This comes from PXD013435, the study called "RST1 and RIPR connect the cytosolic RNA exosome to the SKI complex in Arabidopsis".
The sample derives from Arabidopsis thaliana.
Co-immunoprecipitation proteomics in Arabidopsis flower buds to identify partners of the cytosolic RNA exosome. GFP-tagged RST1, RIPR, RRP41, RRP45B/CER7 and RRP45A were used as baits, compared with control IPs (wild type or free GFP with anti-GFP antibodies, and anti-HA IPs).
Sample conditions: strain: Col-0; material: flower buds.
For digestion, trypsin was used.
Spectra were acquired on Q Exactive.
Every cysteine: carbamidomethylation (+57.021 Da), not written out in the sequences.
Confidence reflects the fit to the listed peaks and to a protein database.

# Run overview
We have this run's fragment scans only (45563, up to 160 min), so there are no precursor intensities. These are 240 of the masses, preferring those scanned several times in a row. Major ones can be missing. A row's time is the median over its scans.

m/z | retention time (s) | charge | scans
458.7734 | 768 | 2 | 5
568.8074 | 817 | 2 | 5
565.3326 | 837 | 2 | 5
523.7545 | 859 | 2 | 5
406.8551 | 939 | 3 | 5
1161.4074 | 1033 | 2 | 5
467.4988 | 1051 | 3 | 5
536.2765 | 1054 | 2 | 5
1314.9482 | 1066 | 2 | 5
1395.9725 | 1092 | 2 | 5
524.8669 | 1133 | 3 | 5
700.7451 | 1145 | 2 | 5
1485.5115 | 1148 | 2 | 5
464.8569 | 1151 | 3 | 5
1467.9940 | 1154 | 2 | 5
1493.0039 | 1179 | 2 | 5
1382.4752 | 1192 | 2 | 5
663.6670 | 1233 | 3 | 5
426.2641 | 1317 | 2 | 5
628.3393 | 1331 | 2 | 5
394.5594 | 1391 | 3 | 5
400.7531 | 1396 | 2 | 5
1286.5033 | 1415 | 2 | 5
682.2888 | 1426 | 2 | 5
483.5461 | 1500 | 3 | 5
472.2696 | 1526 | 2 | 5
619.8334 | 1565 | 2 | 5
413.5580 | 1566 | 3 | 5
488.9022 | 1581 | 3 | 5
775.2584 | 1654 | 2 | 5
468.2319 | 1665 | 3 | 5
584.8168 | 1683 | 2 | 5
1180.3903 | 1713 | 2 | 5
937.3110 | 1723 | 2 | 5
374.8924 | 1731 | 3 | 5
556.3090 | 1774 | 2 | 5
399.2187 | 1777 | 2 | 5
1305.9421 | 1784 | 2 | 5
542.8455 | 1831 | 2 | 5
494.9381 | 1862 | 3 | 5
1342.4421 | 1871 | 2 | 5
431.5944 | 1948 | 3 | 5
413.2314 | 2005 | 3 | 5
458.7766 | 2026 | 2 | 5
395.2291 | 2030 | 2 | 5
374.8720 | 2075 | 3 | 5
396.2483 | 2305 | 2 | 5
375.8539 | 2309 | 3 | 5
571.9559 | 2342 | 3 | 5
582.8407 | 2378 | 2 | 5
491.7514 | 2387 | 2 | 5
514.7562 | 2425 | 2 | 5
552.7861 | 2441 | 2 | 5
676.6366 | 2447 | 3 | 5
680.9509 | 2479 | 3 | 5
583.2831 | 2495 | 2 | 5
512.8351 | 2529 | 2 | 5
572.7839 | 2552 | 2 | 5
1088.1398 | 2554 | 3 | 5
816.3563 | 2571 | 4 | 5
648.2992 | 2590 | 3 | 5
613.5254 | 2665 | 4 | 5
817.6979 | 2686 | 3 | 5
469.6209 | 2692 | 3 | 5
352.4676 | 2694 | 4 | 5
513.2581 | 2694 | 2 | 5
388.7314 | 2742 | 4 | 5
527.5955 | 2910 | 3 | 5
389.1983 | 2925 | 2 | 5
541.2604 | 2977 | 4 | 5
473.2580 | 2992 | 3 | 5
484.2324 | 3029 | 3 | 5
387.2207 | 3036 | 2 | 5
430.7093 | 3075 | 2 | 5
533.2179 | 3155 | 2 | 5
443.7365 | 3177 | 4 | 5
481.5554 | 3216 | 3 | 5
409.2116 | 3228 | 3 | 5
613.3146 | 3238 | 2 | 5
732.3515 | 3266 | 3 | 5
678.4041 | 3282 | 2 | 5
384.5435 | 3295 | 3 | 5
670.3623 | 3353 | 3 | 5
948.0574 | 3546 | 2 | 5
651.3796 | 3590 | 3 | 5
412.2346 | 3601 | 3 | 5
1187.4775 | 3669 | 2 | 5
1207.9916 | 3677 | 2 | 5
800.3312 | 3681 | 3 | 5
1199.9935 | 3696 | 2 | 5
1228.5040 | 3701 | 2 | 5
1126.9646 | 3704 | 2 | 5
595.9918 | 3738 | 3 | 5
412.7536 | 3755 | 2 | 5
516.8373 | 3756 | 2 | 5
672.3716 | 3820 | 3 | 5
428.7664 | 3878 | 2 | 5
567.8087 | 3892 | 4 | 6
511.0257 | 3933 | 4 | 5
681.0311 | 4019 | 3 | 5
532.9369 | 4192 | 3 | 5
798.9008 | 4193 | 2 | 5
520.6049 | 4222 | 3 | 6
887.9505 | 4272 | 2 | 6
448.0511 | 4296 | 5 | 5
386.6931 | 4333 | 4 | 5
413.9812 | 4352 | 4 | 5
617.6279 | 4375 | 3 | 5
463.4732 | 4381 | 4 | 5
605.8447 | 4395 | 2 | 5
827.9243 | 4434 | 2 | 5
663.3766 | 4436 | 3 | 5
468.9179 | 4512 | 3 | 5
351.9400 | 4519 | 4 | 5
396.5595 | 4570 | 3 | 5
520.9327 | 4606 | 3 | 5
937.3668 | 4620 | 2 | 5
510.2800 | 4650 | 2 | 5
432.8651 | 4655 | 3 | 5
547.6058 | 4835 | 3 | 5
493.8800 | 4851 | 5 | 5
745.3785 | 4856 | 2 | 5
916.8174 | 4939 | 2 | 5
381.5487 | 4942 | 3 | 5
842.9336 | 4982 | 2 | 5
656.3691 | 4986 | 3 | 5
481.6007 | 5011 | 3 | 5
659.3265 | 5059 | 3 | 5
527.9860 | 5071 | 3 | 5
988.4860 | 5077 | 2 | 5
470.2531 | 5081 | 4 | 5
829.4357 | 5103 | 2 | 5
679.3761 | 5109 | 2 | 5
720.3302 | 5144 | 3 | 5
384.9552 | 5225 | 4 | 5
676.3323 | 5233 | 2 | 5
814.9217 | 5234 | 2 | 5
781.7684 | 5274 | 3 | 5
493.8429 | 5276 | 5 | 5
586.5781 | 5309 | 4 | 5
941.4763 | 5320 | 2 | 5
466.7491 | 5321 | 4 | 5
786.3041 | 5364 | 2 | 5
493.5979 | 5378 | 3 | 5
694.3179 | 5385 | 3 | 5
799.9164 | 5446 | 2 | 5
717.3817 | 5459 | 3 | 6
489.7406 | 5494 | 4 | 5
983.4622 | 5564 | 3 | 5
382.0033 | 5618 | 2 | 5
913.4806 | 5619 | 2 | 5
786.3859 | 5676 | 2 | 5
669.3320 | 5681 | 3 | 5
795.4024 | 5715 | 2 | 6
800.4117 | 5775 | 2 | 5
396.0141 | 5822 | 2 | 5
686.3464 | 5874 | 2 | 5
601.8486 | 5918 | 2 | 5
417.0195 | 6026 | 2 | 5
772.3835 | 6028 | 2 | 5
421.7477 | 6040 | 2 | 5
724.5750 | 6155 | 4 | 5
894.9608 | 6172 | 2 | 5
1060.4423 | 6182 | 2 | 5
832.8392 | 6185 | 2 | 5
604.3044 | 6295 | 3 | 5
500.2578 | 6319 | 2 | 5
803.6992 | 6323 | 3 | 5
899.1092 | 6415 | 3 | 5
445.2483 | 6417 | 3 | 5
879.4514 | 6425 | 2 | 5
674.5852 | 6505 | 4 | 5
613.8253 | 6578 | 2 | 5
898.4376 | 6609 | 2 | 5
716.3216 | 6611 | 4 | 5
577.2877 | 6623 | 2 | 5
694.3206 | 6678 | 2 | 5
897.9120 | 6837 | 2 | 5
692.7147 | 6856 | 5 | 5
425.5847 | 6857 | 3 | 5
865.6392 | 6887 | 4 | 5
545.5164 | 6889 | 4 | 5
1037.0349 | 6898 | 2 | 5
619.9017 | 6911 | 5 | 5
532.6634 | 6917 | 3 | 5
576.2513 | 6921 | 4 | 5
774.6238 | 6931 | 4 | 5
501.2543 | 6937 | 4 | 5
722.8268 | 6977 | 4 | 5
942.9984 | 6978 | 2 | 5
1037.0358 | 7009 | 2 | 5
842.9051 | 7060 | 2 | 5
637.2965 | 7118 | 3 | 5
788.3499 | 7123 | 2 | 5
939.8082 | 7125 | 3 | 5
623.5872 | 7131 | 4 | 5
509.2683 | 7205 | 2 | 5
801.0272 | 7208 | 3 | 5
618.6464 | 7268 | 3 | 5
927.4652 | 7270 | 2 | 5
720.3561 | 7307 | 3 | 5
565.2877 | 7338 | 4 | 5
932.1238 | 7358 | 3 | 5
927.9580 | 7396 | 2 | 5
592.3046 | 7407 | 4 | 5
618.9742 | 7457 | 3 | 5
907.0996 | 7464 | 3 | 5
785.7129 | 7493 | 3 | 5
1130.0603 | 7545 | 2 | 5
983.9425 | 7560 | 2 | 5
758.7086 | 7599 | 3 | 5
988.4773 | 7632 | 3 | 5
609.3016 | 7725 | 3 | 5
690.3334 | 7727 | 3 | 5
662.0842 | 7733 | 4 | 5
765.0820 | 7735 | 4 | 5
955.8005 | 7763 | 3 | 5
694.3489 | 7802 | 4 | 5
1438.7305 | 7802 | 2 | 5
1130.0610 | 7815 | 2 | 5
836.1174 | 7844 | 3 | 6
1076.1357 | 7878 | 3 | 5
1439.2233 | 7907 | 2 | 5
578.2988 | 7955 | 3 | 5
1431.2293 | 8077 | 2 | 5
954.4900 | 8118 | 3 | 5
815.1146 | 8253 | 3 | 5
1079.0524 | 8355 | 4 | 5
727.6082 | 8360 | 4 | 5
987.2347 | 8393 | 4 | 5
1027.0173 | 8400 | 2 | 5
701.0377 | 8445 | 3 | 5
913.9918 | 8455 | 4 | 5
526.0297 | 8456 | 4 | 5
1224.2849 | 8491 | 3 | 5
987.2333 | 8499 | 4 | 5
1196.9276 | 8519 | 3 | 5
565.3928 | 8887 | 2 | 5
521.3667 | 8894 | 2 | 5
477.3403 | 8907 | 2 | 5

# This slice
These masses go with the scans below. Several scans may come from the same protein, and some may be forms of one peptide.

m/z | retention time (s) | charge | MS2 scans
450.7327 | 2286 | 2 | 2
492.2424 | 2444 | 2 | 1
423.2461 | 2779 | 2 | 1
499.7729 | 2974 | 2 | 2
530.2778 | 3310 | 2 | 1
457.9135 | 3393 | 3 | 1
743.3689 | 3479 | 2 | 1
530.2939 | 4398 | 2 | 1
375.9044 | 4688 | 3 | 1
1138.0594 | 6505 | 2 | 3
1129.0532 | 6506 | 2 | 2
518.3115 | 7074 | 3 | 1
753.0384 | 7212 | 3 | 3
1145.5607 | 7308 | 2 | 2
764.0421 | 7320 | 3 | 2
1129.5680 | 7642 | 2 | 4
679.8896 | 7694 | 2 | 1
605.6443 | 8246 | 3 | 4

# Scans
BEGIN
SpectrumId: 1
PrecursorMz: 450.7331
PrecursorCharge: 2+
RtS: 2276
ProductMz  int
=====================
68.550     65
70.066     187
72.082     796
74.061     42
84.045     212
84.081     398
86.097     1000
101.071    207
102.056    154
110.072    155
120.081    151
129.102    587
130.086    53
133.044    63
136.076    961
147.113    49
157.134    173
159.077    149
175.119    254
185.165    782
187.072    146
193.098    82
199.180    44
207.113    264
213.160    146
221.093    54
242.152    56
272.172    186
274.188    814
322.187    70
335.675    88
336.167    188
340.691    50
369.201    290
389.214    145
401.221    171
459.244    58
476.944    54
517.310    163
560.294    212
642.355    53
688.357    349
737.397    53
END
Peak assignments: y1 = 175.119; y2 = 274.188; y3 = 389.214; y4 = 517.310; y5 2+ = 340.691; y6 = 737.397; y6 2+ = 369.201; b2 = 221.093; a2 = 193.098; Imm-V = 72.082; Imm-K-NH3 = 84.081; Imm-Y = 136.076
Peptide: YGYKDVR, 0.99
Source protein: Potassium transporter 13 (POT13, Q8LPL8) (or a close relative)

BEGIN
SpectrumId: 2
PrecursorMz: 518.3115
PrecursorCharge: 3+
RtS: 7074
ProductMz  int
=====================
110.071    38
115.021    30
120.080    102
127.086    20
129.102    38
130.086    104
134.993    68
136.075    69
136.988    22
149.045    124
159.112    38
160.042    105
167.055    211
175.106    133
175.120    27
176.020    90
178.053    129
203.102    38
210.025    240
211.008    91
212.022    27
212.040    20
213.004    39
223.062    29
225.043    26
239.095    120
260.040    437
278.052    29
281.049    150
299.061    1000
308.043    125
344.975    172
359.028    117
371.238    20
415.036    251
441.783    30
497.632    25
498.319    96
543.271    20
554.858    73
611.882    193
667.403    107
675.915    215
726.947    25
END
Peak assignments: y1 = 175.120; y3 = 371.238; y7 2+ = 441.783; y8 2+ = 498.319; y9 2+ = 554.858; y10 2+ = 611.882; y11 2+ = 675.915; b2 = 203.102; y11-NH3 2+ = 667.403; a2 = 175.106
Peptide: TTQNLLELIRPVR, 0.99
Source protein: Protein PHOTOPERIODIC CONTROL OF HYPOCOTYL 1 (PCH1, Q84V03)

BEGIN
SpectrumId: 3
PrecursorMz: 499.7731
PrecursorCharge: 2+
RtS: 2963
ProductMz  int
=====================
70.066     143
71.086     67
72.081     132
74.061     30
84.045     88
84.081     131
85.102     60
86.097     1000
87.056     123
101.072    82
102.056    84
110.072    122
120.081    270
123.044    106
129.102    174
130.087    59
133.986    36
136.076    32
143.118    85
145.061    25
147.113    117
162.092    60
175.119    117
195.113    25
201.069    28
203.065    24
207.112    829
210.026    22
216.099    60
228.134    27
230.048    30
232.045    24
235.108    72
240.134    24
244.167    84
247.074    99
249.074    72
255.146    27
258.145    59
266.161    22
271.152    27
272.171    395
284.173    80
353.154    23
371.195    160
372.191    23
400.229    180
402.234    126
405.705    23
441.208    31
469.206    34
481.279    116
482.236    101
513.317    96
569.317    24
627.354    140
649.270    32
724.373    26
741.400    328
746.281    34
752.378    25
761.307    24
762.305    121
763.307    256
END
Peak assignments: y1 = 175.119; y2 = 272.171; y3 = 400.229; y4 = 513.317; y5 = 627.354; y6 = 741.400; b2 = 145.061; b3 = 258.145; b4 = 372.191; y2-NH3 = 255.146; y6-NH3 = 724.373; b3-H2O = 240.134; b5-NH3 = 469.206; Imm-P = 70.066; Imm-Q-NH3 = 84.045; Imm-L/I = 86.097; Imm-N = 87.056; Imm-Q = 101.072
Peptide: SGINNLQPR, 0.99
Source protein: Protein PHOTOPERIODIC CONTROL OF HYPOCOTYL 1 (PCH1, Q84V03)

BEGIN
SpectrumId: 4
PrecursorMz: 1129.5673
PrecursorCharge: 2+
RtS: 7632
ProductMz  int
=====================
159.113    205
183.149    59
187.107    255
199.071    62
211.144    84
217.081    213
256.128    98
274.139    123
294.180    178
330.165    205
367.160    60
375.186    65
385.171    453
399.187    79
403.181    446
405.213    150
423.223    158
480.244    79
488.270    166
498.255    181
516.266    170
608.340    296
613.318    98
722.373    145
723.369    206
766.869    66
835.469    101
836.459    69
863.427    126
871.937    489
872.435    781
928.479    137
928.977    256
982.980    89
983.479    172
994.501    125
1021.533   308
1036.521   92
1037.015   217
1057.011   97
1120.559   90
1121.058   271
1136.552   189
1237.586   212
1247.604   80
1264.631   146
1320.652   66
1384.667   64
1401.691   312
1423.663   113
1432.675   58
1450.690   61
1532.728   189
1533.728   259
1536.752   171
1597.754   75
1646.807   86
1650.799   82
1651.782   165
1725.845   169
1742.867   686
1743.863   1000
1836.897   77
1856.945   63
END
Peak assignments: y2 = 294.180; y3 = 423.223; y5 = 608.340; y7 = 835.469; y10 = 1264.631; y11 = 1401.691; y12 = 1532.728; y12 2+ = 766.869; y14 = 1742.867; y14 2+ = 871.937; y15 2+ = 928.479; y17 2+ = 1036.521; b2 = 187.107; b3 = 274.139; b4 = 403.181; b5 = 516.266; b6 = 613.318; b9 = 994.501; b11 = 1237.586; b12 = 1423.663; b13 = 1536.752; b14 = 1650.799; b17 2+ = 982.980; y3-H2O = 405.213; y10-NH3 = 1247.604; y11-NH3 = 1384.667; y14-NH3 = 1725.845; y14-NH3 2+ = 863.427; b3-H2O = 256.128; b4-H2O = 385.171; b5-H2O = 498.255; a2 = 159.113; a4 = 375.186; a5 = 488.270; p-H2O 2+ = 1120.559; p-NH3 2+ = 1121.058; int LP-CO = 183.149; int SE-H2O = 199.071; int LP = 211.144; int SE = 217.081; int SEL = 330.165; y14 2+ isotope = 872.435; y15 2+ isotope = 928.977; b17 2+ isotope = 983.479; y17 2+ isotope = 1037.015; y12 isotope = 1533.728; y14 isotope = 1743.863
Peptide: SVSELPIMHQDWLNGKEFK, 0.99

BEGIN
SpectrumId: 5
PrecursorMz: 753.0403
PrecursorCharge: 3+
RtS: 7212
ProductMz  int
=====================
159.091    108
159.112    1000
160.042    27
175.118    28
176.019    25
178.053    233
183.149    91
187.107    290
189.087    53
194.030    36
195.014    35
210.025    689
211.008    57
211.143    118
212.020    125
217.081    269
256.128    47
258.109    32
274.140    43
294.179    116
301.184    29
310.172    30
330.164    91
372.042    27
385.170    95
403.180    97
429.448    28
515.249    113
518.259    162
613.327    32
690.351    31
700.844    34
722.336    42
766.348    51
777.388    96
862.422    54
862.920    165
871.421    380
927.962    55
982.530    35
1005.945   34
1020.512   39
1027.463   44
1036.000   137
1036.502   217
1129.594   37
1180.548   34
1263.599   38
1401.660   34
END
Peak assignments: y2 = 294.179; y10 = 1263.599; y11 2+ = 700.844; y12 2+ = 766.348; y14 2+ = 871.421; y15 2+ = 927.962; y17 2+ = 1036.000; b2 = 187.107; b3 = 274.140; b4 = 403.180; b6 = 613.327; y8-NH3 = 1020.512; y14-H2O 2+ = 862.422; y14-NH3 2+ = 862.920; b3-H2O = 256.128; b4-H2O = 385.170; a2 = 159.112; int LP-CO = 183.149; int SE-CO = 189.087; int LP = 211.143; int SE = 217.081; int SEL = 330.164; Imm-W = 159.091; y17 2+ isotope = 1036.502
Peptide: SVSELPIMHQ[-17.0265]DW[+15.9949]LNGKEFK, 0.35 / none of these, 0.65

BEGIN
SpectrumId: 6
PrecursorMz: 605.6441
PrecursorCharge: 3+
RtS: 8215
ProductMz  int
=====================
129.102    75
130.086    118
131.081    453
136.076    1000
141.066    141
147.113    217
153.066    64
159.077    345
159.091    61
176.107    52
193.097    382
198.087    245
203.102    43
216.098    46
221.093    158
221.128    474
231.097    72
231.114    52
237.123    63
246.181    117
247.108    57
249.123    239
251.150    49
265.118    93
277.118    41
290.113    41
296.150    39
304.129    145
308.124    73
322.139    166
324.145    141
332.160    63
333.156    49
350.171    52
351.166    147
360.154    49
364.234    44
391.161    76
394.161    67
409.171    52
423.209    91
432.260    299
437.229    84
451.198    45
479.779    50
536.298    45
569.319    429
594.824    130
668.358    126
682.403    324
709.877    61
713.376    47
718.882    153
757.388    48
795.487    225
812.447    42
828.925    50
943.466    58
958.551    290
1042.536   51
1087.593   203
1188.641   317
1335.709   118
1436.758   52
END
Peak assignments: none made
Peptide: unknown

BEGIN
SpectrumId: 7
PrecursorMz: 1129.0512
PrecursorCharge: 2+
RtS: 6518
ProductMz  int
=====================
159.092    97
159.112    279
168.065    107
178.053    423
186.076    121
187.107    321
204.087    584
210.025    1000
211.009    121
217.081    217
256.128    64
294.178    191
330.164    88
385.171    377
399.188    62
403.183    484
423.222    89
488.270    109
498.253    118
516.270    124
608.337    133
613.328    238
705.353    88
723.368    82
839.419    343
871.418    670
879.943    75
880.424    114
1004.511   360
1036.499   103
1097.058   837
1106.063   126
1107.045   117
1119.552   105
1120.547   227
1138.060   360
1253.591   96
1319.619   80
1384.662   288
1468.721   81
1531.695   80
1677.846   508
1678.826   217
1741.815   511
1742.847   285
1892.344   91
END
Compared with scan 4, the neutral mass is about 1.03 Da lighter. Shared peaks include that scan's b2, b4, b5, b6, y2, y3 and y5. Shifted by that mass, divided by the ion's charge: that scan's y12 to 1531.695, y14 to 1741.815, y14 2+ to 871.418.
Peak assignments: y2 = 294.178; y3 = 423.222; y5 = 608.337; y6 = 705.353; y8 = 1004.511; y9 = 1119.552; y11 = 1384.662; y12 = 1531.695; y14 = 1741.815; y14 2+ = 871.418; b2 = 187.107; b4 = 403.183; b5 = 516.270; b6 = 613.328; b11 = 1253.591; y14-CH4SO 2+ = 839.419; b3-H2O = 256.128; b4-H2O = 385.171; b5-H2O = 498.253; a2 = 159.112; a5 = 488.270; p-NH3 2+ = 1120.547; int SE = 217.081; int SEL = 330.164; Imm-W = 159.092
Peptide: SVSELPIM[+15.9949]HQDWLN[-17.0265]GKEFK, 0.75 / none of these, 0.25

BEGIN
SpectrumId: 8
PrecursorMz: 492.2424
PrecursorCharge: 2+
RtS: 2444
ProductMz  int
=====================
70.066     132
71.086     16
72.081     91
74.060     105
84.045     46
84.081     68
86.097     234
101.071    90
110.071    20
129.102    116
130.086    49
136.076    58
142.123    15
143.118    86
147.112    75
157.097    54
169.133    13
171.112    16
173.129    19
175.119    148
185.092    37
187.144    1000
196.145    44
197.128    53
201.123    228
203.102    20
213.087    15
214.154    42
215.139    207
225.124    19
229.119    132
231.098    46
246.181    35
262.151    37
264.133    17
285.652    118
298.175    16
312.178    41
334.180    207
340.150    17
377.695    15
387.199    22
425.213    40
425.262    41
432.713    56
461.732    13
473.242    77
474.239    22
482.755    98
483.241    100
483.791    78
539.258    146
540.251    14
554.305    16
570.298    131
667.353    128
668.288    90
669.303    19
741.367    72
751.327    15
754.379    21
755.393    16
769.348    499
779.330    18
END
Peak assignments: y1 = 175.119; y2 = 262.151; y3 = 425.213; y4 = 539.258; y6 = 769.348; b2 = 215.139; y6-H2O = 751.327; y7-H2O 2+ = 432.713; b2-H2O = 197.128; b3-H2O = 298.175; a1 = 74.060; a2 = 187.144; p-H2O 2+ = 483.241; int TE-CO = 203.102; int TE-H2O = 213.087; int TE = 231.098; Imm-E-H2O = 84.045; Imm-L/I = 86.097; Imm-Y = 136.076
Peptide: TLTENYSR, 0.99
Source protein: Phytochrome C (PHYC, P14714)
Likely co-fragmented peptide: DLSPPPNSR (2+), giving b2 = 229.119; y4 = 473.242; y5 = 570.298; y6 = 667.353; y7 = 754.379

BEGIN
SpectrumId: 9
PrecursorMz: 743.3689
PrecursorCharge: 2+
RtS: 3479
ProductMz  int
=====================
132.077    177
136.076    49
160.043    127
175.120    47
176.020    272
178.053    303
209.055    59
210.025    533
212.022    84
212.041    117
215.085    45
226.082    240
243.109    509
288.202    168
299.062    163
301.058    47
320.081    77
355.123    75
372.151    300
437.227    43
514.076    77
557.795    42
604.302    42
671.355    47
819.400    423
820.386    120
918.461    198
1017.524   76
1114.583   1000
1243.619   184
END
Peak assignments: y1 = 175.120; y2 = 288.202; y5 = 604.302; y7 = 819.400; y8 = 918.461; y9 = 1017.524; y10 = 1114.583; y10 2+ = 557.795; y11 = 1243.619; b2 = 243.109; b3 = 372.151; b2-NH3 = 226.082; b3-NH3 = 355.123
Peptide: NQEPVVSQSNDLR, 0.99
Source protein: Protein PHOTOPERIODIC CONTROL OF HYPOCOTYL 1 (PCH1, Q84V03)

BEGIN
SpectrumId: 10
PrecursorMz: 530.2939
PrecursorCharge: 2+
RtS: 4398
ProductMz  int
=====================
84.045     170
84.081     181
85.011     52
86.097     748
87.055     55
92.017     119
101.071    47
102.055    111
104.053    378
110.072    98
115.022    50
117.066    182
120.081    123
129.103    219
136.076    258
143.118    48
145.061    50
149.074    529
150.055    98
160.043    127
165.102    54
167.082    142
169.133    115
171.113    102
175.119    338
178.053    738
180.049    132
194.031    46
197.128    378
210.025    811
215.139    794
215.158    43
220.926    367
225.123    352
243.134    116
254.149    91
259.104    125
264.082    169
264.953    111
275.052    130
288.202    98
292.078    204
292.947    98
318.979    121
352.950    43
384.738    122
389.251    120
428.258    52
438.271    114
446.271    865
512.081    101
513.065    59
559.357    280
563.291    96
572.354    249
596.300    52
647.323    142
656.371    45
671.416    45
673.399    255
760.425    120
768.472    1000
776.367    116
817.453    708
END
Peak assignments: y1 = 175.119; y2 = 288.202; y3 = 389.251; y4 = 446.271; y5 = 559.357; y6 = 673.399; y7 = 760.425; y8 = 817.453; b2 = 243.134; y4-H2O = 428.258; y6-NH3 = 656.371; b2-H2O = 225.123; b6-H2O = 596.300; a1 = 102.055; a2 = 215.139; int GSN = 259.104; Imm-E-H2O = 84.045; Imm-L/I = 86.097; Imm-N = 87.055
Peptide: ELGSNLGTIR, 0.99
Source protein: Potassium transporter 13 (POT13, Q8LPL8)

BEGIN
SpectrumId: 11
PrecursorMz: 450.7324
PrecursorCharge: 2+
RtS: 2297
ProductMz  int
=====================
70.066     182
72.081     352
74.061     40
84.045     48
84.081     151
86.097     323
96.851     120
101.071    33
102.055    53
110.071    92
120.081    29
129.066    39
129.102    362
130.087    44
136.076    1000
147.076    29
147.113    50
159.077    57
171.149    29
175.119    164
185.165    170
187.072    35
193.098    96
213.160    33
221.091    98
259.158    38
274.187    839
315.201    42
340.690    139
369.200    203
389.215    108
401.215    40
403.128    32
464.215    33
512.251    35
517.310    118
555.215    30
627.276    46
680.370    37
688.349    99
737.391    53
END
The same precursor as scan 1 and at about the same time. Shared peaks include that scan's b2, y1, y2, y3, y4, y5 2+, y6 and y6 2+.
Peak assignments: y1 = 175.119; y2 = 274.187; y3 = 389.215; y4 = 517.310; y4 2+ = 259.158; y5 = 680.370; y5 2+ = 340.690; y6 = 737.391; y6 2+ = 369.200; b2 = 221.091; b4 = 512.251; b5 = 627.276; a2 = 193.098; int GYKD = 464.215; Imm-V = 72.081; Imm-K-NH3 = 84.081; Imm-Y = 136.076
Peptide: YGYKDVR, 0.99
Source protein: Potassium transporter 13 (POT13, Q8LPL8) (or a close relative)

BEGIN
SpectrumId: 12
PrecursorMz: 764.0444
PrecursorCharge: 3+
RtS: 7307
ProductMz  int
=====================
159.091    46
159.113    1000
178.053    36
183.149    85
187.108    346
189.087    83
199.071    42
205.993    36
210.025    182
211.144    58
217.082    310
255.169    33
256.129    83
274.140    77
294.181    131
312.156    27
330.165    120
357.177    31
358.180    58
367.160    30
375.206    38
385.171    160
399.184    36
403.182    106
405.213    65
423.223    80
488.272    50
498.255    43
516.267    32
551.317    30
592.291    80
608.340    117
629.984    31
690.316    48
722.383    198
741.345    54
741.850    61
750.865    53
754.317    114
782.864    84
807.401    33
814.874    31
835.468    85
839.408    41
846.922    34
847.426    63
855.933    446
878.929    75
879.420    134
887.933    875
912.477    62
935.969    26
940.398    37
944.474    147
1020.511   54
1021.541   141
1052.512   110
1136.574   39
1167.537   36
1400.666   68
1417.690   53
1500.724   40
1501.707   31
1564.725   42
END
Relative to scan 4, the neutral mass is about 31.99 Da heavier. Shared peaks include that scan's b2, b3, b4, b5, y2, y3, y5 and y7. Moved by the same mass, divided by the ion's charge: scan 4's y12 to 1564.725, y12 2+ to 782.864, y14 2+ to 887.933, y15 2+ to 944.474, y17 2+ to 1052.512.
Peak assignments: y2 = 294.181; y3 = 423.223; y4 = 551.317; y5 = 608.340; y6 = 722.383; y7 = 835.468; y8 = 1021.541; y9 = 1136.574; y11 = 1417.690; y12 = 1564.725; y12 2+ = 782.864; y13 2+ = 839.408; y14 2+ = 887.933; y15 2+ = 944.474; y17 2+ = 1052.512; b2 = 187.108; b3 = 274.140; b4 = 403.182; b5 = 516.267; y3-H2O = 405.213; y11-NH3 = 1400.666; y12-CH4SO = 1500.724; y12-CH4SO 2+ = 750.865; y14-CH4SO 2+ = 855.933; y14-H2O 2+ = 878.929; y14-NH3 2+ = 879.420; y15-CH4SO 2+ = 912.477; y15-NH3 2+ = 935.969; y17-CH4SO 2+ = 1020.511; b3-H2O = 256.129; b4-H2O = 385.171; b5-H2O = 498.255; a2 = 159.113; a5 = 488.272; int LP-CO = 183.149; int SE-CO = 189.087; int SE-H2O = 199.071; int LP = 211.144; int SE = 217.082; int SEL-H2O = 312.156; int SEL = 330.165; int PIM[+15.9949] = 358.180; int PIM[+15.9949]H[+15.9949]QD = 754.317; Imm-W = 159.091
Peptide: SVSELPIM[+15.9949]H[+15.9949]QDWLNGKEFK, 0.75 / none of these, 0.25

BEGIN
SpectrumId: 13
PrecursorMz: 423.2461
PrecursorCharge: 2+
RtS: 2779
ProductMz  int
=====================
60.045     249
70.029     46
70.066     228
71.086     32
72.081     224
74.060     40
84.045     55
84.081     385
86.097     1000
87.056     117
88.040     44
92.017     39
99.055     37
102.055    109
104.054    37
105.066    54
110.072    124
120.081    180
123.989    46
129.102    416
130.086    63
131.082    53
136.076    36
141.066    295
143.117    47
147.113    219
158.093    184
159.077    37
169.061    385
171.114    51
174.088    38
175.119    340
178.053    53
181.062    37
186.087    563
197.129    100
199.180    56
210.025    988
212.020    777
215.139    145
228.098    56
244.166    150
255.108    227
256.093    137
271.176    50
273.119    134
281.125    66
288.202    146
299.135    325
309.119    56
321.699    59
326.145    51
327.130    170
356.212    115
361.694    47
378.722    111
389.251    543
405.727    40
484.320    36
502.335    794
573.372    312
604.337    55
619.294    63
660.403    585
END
Peak assignments: y1 = 175.119; y2 = 288.202; y3 = 389.251; y4 = 502.335; y5 = 573.372; y6 = 660.403; b2 = 186.087; b3 = 273.119; y2-NH3 = 271.176; y4-H2O = 484.320; y6-H2O 2+ = 321.699; y7-H2O 2+ = 378.722; b2-NH3 = 169.061; b3-H2O = 255.108; b3-NH3 = 256.093; b4-H2O = 326.145; b4-NH3 = 327.130; a2 = 158.093; int SA-CO = 131.082; int SA-H2O = 141.066; int SA = 159.077; int LT-H2O = 197.129; int LT = 215.139; Imm-S = 60.045; Imm-T = 74.060; Imm-L/I = 86.097; Imm-N = 87.056
Peptide: ANSALTIR, 0.99
Source protein: Outer envelope protein 80, chloroplastic (OEP80, Q9C5J8)

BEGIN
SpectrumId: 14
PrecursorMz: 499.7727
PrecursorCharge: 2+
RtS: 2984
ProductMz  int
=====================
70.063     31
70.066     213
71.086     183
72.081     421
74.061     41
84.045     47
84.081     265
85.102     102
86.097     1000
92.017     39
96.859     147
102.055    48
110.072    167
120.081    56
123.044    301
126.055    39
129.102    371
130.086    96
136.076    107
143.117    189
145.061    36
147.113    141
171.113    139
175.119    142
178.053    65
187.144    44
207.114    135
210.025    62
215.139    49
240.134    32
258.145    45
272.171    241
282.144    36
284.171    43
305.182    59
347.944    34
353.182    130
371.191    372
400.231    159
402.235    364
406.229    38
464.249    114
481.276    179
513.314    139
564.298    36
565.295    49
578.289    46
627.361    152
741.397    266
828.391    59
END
Same precursor as scan 3 and at about the same time. The peaks in common include scan 3's b2, b3, y1, y2, y3, y4, y5 and y6.
Peak assignments: y1 = 175.119; y2 = 272.171; y3 = 400.231; y4 = 513.314; y5 = 627.361; y6 = 741.397; b2 = 145.061; b3 = 258.145; b3-H2O = 240.134; Imm-P = 70.066; Imm-Q-NH3 = 84.045; Imm-L/I = 86.097
Peptide: SGINNLQPR, 0.99
Source protein: Protein PHOTOPERIODIC CONTROL OF HYPOCOTYL 1 (PCH1, Q84V03)

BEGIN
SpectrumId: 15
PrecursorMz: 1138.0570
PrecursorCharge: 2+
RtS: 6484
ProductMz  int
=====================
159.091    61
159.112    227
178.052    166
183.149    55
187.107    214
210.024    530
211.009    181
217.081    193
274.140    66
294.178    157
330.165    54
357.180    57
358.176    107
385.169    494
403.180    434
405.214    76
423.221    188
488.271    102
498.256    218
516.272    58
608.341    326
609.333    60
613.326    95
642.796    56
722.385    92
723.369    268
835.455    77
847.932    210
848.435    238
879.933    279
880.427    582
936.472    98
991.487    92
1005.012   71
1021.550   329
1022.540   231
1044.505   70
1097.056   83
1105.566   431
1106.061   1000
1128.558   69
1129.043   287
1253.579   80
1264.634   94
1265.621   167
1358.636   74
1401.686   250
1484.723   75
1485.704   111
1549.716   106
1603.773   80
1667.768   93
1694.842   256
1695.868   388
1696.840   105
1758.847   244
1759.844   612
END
Against scan 4, this peptide measures about 16.98 Da heavier. Shared peaks include scan 4's b2, b3, b4, b5, b6, y2, y3 and y5. Shifted by that mass, divided by the ion's charge: scan 4's b14 to 1667.768, b17 2+ to 991.487, y12 to 1549.716, y14 to 1759.844, y14 2+ to 880.427.
Peak assignments: y2 = 294.178; y3 = 423.221; y5 = 608.341; y6 = 723.369; y8 = 1022.540; y10 = 1265.621; y12 = 1549.716; y14 = 1759.844; y14 2+ = 880.427; b2 = 187.107; b3 = 274.140; b4 = 403.180; b5 = 516.272; b6 = 613.326; b11 = 1253.579; b14 = 1667.768; b17 2+ = 991.487; y3-H2O = 405.214; y12-CH4SO = 1485.704; b4-H2O = 385.169; b5-H2O = 498.256; b14-CH4SO = 1603.773; a2 = 159.112; a5 = 488.271; p-CH4SO 2+ = 1106.061; p-H2O 2+ = 1129.043; int SE = 217.081; int SEL = 330.165; Imm-W = 159.091
Peptide: SVSELPIM[+15.9949]HQDWLN[+0.9840]GKEFK, 0.95

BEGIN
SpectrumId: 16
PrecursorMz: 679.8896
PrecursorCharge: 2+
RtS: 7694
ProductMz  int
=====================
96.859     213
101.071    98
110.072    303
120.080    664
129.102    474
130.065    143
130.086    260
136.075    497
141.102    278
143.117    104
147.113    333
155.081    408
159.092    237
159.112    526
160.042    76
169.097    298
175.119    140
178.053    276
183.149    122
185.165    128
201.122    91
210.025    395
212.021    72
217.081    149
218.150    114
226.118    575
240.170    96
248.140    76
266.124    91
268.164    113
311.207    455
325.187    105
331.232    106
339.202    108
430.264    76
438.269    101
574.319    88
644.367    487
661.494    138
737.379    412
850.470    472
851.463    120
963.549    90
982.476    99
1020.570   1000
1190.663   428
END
Peak assignments: y1 = 147.113; y2 = 218.150; y3 = 331.232; y5 = 574.319; y6 = 737.379; y7 = 850.470; y8 = 963.549; y9 = 1020.570; y11 = 1190.663; y12 2+ = 644.367; b2 = 169.097; b3 = 226.118; b4 = 339.202; y1-H2O = 129.102; y1-NH3 = 130.086; y2-NH3 = 201.122; a2 = 141.102; a4 = 311.207; int PG = 155.081; int PGI = 268.164; int PGIG = 325.187; int PGIGL = 438.269; Imm-Y = 136.075
Peptide: APGIGLLYNELAK, 0.99
Source protein: Potassium transporter 13 (POT13, Q8LPL8)

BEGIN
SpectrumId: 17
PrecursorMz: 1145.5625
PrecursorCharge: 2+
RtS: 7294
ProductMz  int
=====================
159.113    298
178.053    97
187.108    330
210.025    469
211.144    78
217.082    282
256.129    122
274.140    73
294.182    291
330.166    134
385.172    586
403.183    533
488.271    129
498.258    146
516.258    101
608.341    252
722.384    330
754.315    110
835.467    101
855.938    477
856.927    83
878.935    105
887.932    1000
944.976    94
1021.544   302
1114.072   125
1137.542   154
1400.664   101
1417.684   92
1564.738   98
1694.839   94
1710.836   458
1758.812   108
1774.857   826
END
Relative to scan 15, this peptide measures about 15.01 Da heavier. Shared peaks include scan 15's b2, b3, b4, y2 and y5. Moved by the same mass, divided by the ion's charge: that scan's y12 to 1564.738, y14 to 1774.857, y14 2+ to 887.932.
Peak assignments: y2 = 294.182; y5 = 608.341; y6 = 722.384; y7 = 835.467; y8 = 1021.544; y11 = 1417.684; y12 = 1564.738; y14 = 1774.857; y14 2+ = 887.932; b2 = 187.108; b3 = 274.140; b4 = 403.183; y11-NH3 = 1400.664; y14-CH4SO 2+ = 855.938; y14-H2O 2+ = 878.935; b3-H2O = 256.129; b4-H2O = 385.172; b5-H2O = 498.258; a2 = 159.113; int LP = 211.144; int SE = 217.082; int SEL = 330.166; int PIM[+15.9949]H[+15.9949]QD = 754.315
Peptide: SVSELPIM[+15.9949]H[+15.9949]QDWLNGKEFK, 0.70 / none of these, 0.30

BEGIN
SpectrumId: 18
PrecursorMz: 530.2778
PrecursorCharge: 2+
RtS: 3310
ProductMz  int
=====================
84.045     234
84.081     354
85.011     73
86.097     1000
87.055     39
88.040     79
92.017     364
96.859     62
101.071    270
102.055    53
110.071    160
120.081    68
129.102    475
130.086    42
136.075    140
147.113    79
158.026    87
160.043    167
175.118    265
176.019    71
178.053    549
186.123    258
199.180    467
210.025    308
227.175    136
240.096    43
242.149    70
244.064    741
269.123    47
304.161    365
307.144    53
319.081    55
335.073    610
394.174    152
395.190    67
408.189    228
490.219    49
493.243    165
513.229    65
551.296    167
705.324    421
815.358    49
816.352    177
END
Peak assignments: y1 = 147.113; y2 = 307.144; y3 = 394.174; y4 = 493.243; y6 = 705.324; b2 = 227.175; y1-H2O = 129.102; y1-NH3 = 130.086; y7-NH3 = 816.352; y7-H2O 2+ = 408.189; a2 = 199.180; Imm-Q-NH3 = 84.045; Imm-K-NH3 = 84.081; Imm-L/I = 86.097; Imm-D = 88.040; Imm-Q = 101.071
Peptide: LIQPDVSCK, 0.99
Source protein: Adenine/guanine permease AZG1 (AZG1, Q9SRK7)

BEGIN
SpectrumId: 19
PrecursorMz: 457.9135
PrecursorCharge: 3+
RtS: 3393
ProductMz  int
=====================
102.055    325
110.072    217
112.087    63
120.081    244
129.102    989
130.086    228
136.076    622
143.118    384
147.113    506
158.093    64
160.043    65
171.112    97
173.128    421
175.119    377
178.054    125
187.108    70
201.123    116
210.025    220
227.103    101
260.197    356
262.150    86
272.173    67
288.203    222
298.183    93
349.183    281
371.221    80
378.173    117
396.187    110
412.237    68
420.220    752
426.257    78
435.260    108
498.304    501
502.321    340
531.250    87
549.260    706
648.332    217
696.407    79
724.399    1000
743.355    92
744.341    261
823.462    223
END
Peak assignments: y1 = 175.119; y2 = 262.150; y3 = 349.183; y4 = 420.220; y5 = 549.260; y6 = 648.332; b4 = 498.304; b5 2+ = 298.183; b6 = 724.399; b7 = 823.462; b7 2+ = 412.237; y1-NH3 = 158.093; y5-H2O = 531.250; b2-NH3 2+ = 120.081; a6 = 696.407; int EP = 227.103; Imm-E = 102.055; Imm-R-NH3 = 112.087
Peptide: VRLEPEVEASSR, 0.99
Source protein: Protein PHOTOPERIODIC CONTROL OF HYPOCOTYL 1 (PCH1, Q84V03)

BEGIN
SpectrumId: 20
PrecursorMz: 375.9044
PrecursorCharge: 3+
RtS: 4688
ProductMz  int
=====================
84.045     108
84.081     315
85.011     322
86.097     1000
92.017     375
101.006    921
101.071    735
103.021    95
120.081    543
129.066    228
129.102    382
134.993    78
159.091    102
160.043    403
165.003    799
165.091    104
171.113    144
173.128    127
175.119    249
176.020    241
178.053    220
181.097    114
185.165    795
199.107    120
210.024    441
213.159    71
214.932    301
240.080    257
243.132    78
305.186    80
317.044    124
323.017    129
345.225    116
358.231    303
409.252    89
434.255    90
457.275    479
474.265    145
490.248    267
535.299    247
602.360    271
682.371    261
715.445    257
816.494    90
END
Peak assignments: y1 = 175.119; y3 = 345.225; y4 = 474.265; y5 = 602.360; y6 = 715.445; y6 2+ = 358.231; y7 = 816.494; y8 2+ = 457.275; y8 3+ = 305.186; b2 = 213.159; a2 = 185.165; Imm-E-H2O = 84.045; Imm-K-NH3 = 84.081; Imm-L/I = 86.097
Peptide: VLPTIKELGR, 0.99
Source protein: AP-2 complex subunit mu (AP2M, O23140)

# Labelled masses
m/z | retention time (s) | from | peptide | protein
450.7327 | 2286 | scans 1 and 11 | YGYKDVR | POT13 (or a close relative)
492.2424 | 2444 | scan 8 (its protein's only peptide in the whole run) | TLTENYSR | PHYC (rests on one peptide)
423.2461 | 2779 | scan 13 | ANSALTIR | OEP80
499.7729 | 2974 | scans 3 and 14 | SGINNLQPR | PCH1
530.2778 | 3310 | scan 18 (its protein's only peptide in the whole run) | LIQPDVSCK | AZG1 (rests on one peptide)
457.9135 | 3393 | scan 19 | VRLEPEVEASSR | PCH1
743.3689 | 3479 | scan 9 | NQEPVVSQSNDLR | PCH1
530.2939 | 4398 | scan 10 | ELGSNLGTIR | POT13
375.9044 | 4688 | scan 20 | VLPTIKELGR | AP2M
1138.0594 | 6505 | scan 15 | SVSELPIM[+15.9949]HQDWLN[+0.9840]GKEFK | -
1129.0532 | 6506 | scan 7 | SVSELPIM[+15.9949]HQDWLN[-17.0265]GKEFK (uncertain) | -
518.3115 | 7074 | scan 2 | TTQNLLELIRPVR | PCH1
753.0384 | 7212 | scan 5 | SVSELPIMHQ[-17.0265]DW[+15.9949]LNGKEFK (only a guess) | -
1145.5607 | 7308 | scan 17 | SVSELPIM[+15.9949]H[+15.9949]QDWLNGKEFK (uncertain) | -
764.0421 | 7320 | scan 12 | SVSELPIM[+15.9949]H[+15.9949]QDWLNGKEFK (uncertain) | -
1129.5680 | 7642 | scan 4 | SVSELPIMHQDWLNGKEFK | -
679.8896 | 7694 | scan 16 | APGIGLLYNELAK | POT13
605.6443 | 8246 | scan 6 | unassigned | -

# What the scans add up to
- Scans 1, 10, 11 and 16: 3 peptides of Potassium transporter 13 (POT13, Q8LPL8). These scans cover residues 598-620 and 678-684 of its 855 residues. 1 of the peptides could also come from a close relative.
- Scans 2, 3, 9, 14 and 19: 4 peptides of Protein PHOTOPERIODIC CONTROL OF HYPOCOTYL 1 (PCH1, Q84V03). These scans cover residues 127-139, 299-310 and 351-372 of its 778 residues.